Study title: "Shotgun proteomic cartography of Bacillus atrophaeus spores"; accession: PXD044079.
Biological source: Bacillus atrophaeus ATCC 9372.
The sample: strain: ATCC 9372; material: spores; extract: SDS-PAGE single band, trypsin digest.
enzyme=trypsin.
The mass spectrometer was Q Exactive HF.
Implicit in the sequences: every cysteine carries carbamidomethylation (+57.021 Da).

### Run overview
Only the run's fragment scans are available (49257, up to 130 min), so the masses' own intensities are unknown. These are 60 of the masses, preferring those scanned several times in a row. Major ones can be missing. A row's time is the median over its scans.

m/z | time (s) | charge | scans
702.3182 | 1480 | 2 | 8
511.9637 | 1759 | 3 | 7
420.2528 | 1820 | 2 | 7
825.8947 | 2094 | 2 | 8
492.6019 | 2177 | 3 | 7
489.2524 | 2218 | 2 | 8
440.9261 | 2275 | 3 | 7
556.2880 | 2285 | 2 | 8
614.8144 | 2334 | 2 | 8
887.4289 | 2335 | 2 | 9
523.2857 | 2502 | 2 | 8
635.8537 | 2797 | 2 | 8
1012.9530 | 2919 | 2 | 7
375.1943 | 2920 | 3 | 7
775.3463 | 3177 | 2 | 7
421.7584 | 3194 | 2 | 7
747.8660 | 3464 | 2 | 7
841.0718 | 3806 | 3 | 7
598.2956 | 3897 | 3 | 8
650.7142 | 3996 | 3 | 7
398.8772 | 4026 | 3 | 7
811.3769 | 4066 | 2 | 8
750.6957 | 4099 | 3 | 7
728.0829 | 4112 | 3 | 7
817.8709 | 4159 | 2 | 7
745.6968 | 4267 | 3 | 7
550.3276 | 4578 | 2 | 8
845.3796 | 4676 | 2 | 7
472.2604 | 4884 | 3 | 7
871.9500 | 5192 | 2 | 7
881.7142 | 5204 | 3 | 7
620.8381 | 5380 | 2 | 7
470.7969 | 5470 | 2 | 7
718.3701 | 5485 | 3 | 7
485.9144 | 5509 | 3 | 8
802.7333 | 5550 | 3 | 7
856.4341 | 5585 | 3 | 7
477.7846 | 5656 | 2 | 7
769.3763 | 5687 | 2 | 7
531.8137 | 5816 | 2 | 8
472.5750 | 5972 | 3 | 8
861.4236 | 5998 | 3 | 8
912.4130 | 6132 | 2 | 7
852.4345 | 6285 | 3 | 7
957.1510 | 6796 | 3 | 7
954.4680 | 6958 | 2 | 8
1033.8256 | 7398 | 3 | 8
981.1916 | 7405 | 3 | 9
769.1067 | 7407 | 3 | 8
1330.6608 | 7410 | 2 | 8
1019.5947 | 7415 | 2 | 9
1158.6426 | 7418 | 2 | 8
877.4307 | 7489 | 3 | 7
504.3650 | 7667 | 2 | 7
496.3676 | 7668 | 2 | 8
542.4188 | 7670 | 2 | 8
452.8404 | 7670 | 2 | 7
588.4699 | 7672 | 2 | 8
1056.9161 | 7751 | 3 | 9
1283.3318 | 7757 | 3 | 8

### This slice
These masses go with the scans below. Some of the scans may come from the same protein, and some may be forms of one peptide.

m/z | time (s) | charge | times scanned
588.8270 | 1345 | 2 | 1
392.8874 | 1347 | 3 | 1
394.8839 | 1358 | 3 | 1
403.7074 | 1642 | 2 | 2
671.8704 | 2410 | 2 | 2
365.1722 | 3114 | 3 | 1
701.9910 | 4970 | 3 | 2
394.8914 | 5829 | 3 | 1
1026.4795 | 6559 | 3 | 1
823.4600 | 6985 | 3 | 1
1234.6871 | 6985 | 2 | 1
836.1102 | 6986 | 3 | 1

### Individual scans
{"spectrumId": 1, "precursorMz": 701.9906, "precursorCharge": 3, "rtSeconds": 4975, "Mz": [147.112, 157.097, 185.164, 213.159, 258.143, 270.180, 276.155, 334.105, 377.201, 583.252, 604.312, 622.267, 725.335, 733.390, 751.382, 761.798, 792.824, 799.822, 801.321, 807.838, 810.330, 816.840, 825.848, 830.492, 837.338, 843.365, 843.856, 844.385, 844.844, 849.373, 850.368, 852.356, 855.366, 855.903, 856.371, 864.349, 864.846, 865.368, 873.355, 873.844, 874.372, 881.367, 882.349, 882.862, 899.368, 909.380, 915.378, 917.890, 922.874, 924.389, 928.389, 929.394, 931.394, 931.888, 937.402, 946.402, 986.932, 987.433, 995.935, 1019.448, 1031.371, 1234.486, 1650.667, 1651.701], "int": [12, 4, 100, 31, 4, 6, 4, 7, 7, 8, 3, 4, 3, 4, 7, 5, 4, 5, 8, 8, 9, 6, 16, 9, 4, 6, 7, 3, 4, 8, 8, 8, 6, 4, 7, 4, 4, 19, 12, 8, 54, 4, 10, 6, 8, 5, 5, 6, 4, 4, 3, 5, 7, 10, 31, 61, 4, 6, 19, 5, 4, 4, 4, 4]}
Matches: no confident match

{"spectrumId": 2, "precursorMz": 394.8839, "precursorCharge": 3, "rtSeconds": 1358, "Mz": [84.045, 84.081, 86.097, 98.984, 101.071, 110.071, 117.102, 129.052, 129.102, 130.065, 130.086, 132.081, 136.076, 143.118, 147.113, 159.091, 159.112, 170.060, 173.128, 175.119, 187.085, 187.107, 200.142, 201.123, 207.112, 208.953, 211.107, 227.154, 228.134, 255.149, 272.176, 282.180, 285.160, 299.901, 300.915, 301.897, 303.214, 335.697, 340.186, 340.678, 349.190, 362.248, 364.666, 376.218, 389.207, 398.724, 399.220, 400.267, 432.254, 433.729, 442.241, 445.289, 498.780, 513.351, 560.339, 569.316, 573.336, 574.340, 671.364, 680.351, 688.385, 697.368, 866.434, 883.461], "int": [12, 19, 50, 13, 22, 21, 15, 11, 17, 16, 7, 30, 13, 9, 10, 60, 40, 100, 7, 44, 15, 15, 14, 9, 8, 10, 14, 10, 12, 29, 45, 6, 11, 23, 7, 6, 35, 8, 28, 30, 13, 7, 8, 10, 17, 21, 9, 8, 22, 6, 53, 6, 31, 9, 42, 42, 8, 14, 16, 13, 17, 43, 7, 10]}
Matches:
1. WISVQHEKR (very high)
Peak annotations:
- 175.119: y_1
- 303.214: y_2
- 432.254: y_3
- 569.316: y_4
- 285.160: y_4(2+)
- 697.368: y_5
- 349.190: y_5(2+)
- 398.724: y_6(2+)
- 883.461: y_7
- 442.241: y_7(2+)
- 498.780: y_8(2+)
- 680.351: y_5-17
- 340.186: y_5-18(2+)
- 340.678: y_5-17(2+)
- 866.434: y_7-17
- 433.729: y_7-17(2+)
- 272.176: a_2
- 389.207: parent-17(3+)
- 159.112: int. SV-28
- 173.128: int. IS-28
- 187.107: int. SV
- 201.123: int. IS
- 228.134: int. VQ
- 84.045: immonium E-18
- 84.081: immonium K-17
- 86.097: immonium L/I
- 101.071: immonium Q
- 110.071: immonium H
- 159.091: immonium W

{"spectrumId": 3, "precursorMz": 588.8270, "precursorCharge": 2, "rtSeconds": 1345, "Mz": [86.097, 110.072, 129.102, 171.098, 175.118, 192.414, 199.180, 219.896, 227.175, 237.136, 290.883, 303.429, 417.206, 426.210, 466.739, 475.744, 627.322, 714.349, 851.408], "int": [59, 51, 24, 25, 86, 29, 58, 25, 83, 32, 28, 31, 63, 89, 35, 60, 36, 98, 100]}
Matches:
1. ILVHSSIHDR (very high)
Peak annotations:
- 175.118: y_1
- 627.322: y_5
- 714.349: y_6
- 851.408: y_7
- 426.210: y_7(2+)
- 475.744: y_8(2+)
- 227.175: b_2
- 417.206: y_7-18(2+)
- 466.739: y_8-18(2+)
- 199.180: a_2
- 237.136: int. VH
- 86.097: immonium L/I
- 110.072: immonium H

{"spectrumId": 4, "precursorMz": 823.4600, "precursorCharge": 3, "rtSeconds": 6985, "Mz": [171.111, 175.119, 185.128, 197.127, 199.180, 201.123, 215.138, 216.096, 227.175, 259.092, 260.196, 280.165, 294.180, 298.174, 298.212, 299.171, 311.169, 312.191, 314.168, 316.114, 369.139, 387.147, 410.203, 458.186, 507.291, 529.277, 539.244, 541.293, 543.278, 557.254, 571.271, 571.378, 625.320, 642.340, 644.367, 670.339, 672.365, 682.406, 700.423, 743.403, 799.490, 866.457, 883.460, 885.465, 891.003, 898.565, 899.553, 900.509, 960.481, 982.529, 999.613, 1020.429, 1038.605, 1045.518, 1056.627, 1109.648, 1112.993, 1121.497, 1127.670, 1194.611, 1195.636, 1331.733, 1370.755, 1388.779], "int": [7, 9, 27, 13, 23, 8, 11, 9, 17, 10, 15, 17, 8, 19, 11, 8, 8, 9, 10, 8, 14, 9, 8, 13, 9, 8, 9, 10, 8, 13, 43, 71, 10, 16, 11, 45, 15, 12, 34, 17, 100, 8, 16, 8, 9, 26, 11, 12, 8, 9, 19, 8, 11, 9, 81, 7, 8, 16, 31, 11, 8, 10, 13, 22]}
Matches:
1. AIEEGAVPVTLGGFAGTVVEPTILK (very high)
Peak annotations:
- 260.196: y_2
- 571.378: y_5
- 700.423: y_6
- 799.490: y_7
- 898.565: y_8
- 999.613: y_9
- 1056.627: y_10
- 1127.670: y_11
- 1331.733: y_13
- 1388.779: y_14
- 185.128: b_2
- 314.168: b_3
- 571.271: b_6
- 670.339: b_7
- 866.457: b_9
- 682.406: y_6-18
- 1038.605: y_10-18
- 1109.648: y_11-18
- 1370.755: y_14-18
- 891.003: y_18-18(2+)
- 543.278: a_6
- 642.340: a_7
- 171.111: int. AV
- 197.127: int. VP
- 199.180: int. IL-28
- 201.123: int. VT
- 215.138: int. TL
- 227.175: int. IL
- 259.092: int. EE
- 280.165: int. PVT-18
- 294.180: int. PTI-18
- 298.174: int. PVT
- 312.191: int. PTI
- 316.114: int. EEG

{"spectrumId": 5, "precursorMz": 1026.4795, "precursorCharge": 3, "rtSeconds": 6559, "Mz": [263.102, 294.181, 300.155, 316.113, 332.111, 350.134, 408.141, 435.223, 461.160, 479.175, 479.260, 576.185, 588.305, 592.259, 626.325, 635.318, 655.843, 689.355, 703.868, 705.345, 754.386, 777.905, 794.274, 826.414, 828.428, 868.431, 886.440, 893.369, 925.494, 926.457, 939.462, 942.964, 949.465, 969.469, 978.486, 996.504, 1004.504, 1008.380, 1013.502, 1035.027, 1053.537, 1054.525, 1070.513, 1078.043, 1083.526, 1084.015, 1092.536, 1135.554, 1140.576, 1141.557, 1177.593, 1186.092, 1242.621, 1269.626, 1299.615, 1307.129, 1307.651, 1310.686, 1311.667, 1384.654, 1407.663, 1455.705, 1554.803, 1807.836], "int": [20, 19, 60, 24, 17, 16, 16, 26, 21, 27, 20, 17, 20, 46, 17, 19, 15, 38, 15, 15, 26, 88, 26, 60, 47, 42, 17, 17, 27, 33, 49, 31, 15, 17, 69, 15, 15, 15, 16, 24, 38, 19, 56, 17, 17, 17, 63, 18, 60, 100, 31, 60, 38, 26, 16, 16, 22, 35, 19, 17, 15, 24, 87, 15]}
Matches:
1. FDSEDEAVDIANDTPFGLSGAVHTANVER with an M+1 precursor (very high)
Peak annotations:
- 588.305: y_5
- 689.355: y_6
- 826.414: y_7
- 925.494: y_8
- 1053.537: y_10
- 1140.576: y_11
- 1310.686: y_13
- 655.843: y_13(2+)
- 1554.803: y_15
- 777.905: y_15(2+)
- 828.428: y_16(2+)
- 942.964: y_18(2+)
- 978.486: y_19(2+)
- 1035.027: y_20(2+)
- 1092.536: y_21(2+)
- 1177.593: y_23(2+)
- 1299.615: y_25(2+)
- 1407.663: y_27(2+)
- 263.102: b_2
- 350.134: b_3
- 479.175: b_4
- 794.274: b_7
- 1008.380: b_9
- 969.469: y_19-18(2+)
- 1083.526: y_21-18(2+)
- 1084.015: y_21-17(2+)
- 461.160: b_4-18
- 576.185: b_5-18
- 300.155: int. EAV
- 316.113: int. DEA
- 332.111: int. DSE

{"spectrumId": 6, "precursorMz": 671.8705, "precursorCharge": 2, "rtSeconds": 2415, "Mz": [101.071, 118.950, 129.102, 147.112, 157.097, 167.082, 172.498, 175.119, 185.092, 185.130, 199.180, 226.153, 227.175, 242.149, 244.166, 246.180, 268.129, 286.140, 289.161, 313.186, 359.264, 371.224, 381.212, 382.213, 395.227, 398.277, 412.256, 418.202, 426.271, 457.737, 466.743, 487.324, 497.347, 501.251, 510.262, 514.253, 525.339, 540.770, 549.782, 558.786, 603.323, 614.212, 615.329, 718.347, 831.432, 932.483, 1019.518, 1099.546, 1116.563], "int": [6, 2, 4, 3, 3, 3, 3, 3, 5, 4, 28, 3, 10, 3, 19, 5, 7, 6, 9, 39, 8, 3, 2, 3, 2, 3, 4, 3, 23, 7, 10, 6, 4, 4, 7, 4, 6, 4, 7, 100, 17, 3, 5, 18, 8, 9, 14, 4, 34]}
Matches:
1. ILPSTIDGKENR (very high)
Peak annotations:
- 175.119: y_1
- 289.161: y_2
- 418.202: y_3
- 603.323: y_5
- 718.347: y_6
- 831.432: y_7
- 932.483: y_8
- 466.743: y_8(2+)
- 1019.518: y_9
- 510.262: y_9(2+)
- 1116.563: y_10
- 558.786: y_10(2+)
- 615.329: y_11(2+)
- 227.175: b_2
- 457.737: y_8-18(2+)
- 501.251: y_9-18(2+)
- 1099.546: y_10-17
- 549.782: y_10-18(2+)
- 199.180: a_2
- 157.097: int. PS-28
- 167.082: int. PS-18
- 185.092: int. PS
- 268.129: int. PST-18
- 286.140: int. PST
- 514.253: int. PSTID

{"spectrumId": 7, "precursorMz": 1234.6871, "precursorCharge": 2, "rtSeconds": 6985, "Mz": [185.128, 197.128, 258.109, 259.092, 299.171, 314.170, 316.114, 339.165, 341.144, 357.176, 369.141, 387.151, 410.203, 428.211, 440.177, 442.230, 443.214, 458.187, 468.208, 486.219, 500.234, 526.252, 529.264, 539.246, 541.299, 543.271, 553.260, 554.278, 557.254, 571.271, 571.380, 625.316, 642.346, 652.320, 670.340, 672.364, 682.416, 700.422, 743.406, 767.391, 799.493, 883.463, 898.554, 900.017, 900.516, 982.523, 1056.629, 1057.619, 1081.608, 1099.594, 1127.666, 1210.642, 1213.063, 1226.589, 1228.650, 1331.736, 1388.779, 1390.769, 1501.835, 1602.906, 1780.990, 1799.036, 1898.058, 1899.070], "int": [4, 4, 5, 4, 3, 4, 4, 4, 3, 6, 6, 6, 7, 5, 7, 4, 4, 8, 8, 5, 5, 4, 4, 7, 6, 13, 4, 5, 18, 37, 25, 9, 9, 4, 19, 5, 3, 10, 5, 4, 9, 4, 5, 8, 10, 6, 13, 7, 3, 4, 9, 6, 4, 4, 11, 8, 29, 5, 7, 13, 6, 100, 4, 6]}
Same neutral mass as scan 4, at another charge and at about the same time. The peaks in common include scan 4's b_7, y_5, y_6, y_7, y_8, y_10, y_11 and y_14.
Matches:
1. AIEEGAVPVTLGGFAGTVVEPTILK (very high)
Peak annotations:
- 571.380: y_5
- 700.422: y_6
- 799.493: y_7
- 898.554: y_8
- 1056.629: y_10
- 1127.666: y_11
- 1388.779: y_14
- 1602.906: y_16
- 1799.036: y_18
- 900.017: y_18(2+)
- 185.128: b_2
- 314.170: b_3
- 443.214: b_4
- 500.234: b_5
- 571.271: b_6
- 670.340: b_7
- 767.391: b_8
- 682.416: y_6-18
- 553.260: b_6-18
- 642.346: a_7
- 197.128: int. VP
- 258.109: int. EGA
- 259.092: int. EE
- 316.114: int. EEG
- 357.176: int. EGAV
- 387.151: int. EEGA
- 900.516: y_18(2+) M+1

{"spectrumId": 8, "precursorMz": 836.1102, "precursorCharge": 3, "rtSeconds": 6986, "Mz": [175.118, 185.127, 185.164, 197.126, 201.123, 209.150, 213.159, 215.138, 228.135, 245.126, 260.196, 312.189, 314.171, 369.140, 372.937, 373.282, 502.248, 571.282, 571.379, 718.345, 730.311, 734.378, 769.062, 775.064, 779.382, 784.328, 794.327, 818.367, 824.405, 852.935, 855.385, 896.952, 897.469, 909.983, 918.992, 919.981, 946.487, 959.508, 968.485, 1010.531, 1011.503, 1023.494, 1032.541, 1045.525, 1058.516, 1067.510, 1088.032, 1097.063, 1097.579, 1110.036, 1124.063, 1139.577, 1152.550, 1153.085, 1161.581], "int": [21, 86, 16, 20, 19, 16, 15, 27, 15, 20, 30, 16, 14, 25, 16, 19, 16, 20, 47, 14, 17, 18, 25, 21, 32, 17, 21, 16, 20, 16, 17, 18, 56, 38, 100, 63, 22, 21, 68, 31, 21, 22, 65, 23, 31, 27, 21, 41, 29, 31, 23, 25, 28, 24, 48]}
Matches:
1. AIEEGAVPVTLGGFAGTVVEPTILK, carrying a calcium ion in place of two protons (+37.947 Da) at an undetermined site (low)
Peak annotations:
- 260.196: y_2
- 373.282: y_3
- 571.379: y_5
- 918.992: y_18(2+)
- 1032.541: y_21(2+)
- 1097.063: y_22(2+)
- 1161.581: y_23(2+)
- 185.127: b_2
- 314.171: b_3
- 571.282: b_6
- 909.983: y_18-18(2+)
- 959.508: y_19-18(2+)
- 1153.085: y_23-17(2+)
- 228.135: int. GAV
- 312.189: int. PTI

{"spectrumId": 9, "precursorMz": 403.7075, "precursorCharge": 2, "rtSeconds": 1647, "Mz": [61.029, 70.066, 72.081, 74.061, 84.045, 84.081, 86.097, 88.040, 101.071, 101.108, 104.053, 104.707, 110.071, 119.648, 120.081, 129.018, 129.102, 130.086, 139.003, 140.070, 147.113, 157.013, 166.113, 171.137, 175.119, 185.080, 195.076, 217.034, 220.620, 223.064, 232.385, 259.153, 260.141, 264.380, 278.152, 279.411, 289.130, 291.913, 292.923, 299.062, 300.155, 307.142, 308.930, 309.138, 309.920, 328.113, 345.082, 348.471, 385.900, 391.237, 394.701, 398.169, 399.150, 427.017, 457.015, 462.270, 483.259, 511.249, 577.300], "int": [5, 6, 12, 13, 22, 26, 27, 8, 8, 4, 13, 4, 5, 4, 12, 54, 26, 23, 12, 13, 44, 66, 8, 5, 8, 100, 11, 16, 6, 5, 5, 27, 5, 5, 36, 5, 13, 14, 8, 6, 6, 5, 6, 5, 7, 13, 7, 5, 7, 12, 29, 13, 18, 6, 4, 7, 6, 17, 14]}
Matches:
1. QTDALMK (very high)
Peak annotations:
- 147.113: y_1
- 278.152: y_2
- 391.237: y_3
- 462.270: y_4
- 577.300: y_5
- 129.102: y_1-18
- 130.086: y_1-17
- 260.141: y_2-18
- 328.113: b_3-17
- 398.169: b_4-18
- 399.150: b_4-17
- 511.249: b_5-18
- 101.071: a_1
- 394.701: parent-18(2+)
- 300.155: int. DAL
- 74.061: immonium T
- 84.045: immonium Q-17
- 84.081: immonium K-17
- 86.097: immonium L/I
- 88.040: immonium D
- 101.108: immonium K
- 104.053: immonium M

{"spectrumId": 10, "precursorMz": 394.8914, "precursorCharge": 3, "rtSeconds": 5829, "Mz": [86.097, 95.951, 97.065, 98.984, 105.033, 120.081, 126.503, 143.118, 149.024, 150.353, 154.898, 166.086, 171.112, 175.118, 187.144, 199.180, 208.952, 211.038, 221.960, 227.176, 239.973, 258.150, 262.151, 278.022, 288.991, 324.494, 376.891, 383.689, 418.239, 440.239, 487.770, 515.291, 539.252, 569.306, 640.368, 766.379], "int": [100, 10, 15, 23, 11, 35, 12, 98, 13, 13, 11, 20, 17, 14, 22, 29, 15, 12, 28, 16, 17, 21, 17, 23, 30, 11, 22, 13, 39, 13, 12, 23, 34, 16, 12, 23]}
Matches: no confident match

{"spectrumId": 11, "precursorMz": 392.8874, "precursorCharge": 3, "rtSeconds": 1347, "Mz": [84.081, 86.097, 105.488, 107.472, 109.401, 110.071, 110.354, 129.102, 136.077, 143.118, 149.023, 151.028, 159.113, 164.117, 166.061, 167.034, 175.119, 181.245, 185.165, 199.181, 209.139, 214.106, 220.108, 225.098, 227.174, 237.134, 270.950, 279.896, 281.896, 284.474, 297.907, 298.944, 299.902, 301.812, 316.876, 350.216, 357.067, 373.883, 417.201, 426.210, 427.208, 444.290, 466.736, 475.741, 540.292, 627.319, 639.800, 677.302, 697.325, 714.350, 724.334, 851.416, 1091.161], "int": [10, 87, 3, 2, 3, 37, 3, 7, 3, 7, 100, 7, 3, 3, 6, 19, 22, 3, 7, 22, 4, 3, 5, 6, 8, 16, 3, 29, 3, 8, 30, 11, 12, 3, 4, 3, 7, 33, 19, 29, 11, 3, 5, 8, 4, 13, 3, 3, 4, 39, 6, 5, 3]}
Same neutral mass as scan 3, at another charge and at about the same time. Recurring here: that scan's b_2, y_1, y_5, y_6, y_7, y_7(2+) and y_8(2+).
Matches:
1. ILVHSSIHDR (very high)
Peak annotations:
- 175.119: y_1
- 427.208: y_3
- 214.106: y_3(2+)
- 540.292: y_4
- 627.319: y_5
- 714.350: y_6
- 851.416: y_7
- 426.210: y_7(2+)
- 284.474: y_7(3+)
- 475.741: y_8(2+)
- 227.174: b_2
- 697.325: y_6-17
- 417.201: y_7-18(2+)
- 466.736: y_8-18(2+)
- 199.181: a_2
- 209.139: int. VH-28
- 225.098: int. HS
- 237.134: int. VH
- 350.216: int. LVH
- 86.097: immonium L/I
- 110.071: immonium H

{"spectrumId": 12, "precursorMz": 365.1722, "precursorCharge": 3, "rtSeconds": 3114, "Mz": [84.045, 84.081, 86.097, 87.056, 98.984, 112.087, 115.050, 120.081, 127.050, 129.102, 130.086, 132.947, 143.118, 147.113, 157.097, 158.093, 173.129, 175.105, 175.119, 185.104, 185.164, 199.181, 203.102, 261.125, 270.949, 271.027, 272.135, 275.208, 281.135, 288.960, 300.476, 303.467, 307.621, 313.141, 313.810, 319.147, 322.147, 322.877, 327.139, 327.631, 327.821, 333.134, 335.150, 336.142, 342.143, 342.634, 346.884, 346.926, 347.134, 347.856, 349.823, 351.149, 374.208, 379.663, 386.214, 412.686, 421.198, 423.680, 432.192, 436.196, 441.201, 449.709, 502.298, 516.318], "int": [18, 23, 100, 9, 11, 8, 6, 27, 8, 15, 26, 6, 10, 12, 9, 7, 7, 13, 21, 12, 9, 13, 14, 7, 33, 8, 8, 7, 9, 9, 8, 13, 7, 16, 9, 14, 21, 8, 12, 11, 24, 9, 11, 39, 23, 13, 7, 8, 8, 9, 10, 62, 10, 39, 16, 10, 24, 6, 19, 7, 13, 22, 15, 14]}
Matches: no reliable match

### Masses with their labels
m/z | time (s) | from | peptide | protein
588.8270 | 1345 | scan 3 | ILVHSSIHDR | Aldehyde dehydrogenase (A0ABM5LTM7)
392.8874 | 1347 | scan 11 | ILVHSSIHDR | Aldehyde dehydrogenase (A0ABM5LTM7)
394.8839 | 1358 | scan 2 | WISVQHEKR | Aldehyde dehydrogenase (A0ABM5LTM7)
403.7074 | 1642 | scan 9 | QTDALMK | Aldehyde dehydrogenase (A0ABM5LTM7)
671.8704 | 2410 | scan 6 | ILPSTIDGKENR | Aldehyde dehydrogenase (A0ABM5LTM7)
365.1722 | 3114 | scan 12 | unknown | -
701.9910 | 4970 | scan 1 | unknown | -
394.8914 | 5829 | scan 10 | unknown | -
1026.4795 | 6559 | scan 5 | FDSEDEAVDIANDTPFGLSGAVHTANVER with an M+1 precursor | Aldehyde dehydrogenase (A0ABM5LTM7)
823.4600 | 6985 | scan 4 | AIEEGAVPVTLGGFAGTVVEPTILK | Aldehyde dehydrogenase (A0ABM5LTM7)
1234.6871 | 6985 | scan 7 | AIEEGAVPVTLGGFAGTVVEPTILK | Aldehyde dehydrogenase (A0ABM5LTM7)
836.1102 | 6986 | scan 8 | AIEEGAVPVTLGGFAGTVVEPTILK, carrying a calcium ion in place of two protons (+37.947 Da) at an undetermined site (only a guess) | Aldehyde dehydrogenase (A0ABM5LTM7), if the peptide is right

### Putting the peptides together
- Scans 2, 3, 4, 5, 6, 7, 9 and 11: 6 peptides of Aldehyde dehydrogenase (BATR1942_01265, A0ABM5LTM7). These scans cover residues 127-138, 293-302, 334-340, 345-369, 392-420 and 473-481 of its 485 residues. Scan 8 may belong here too.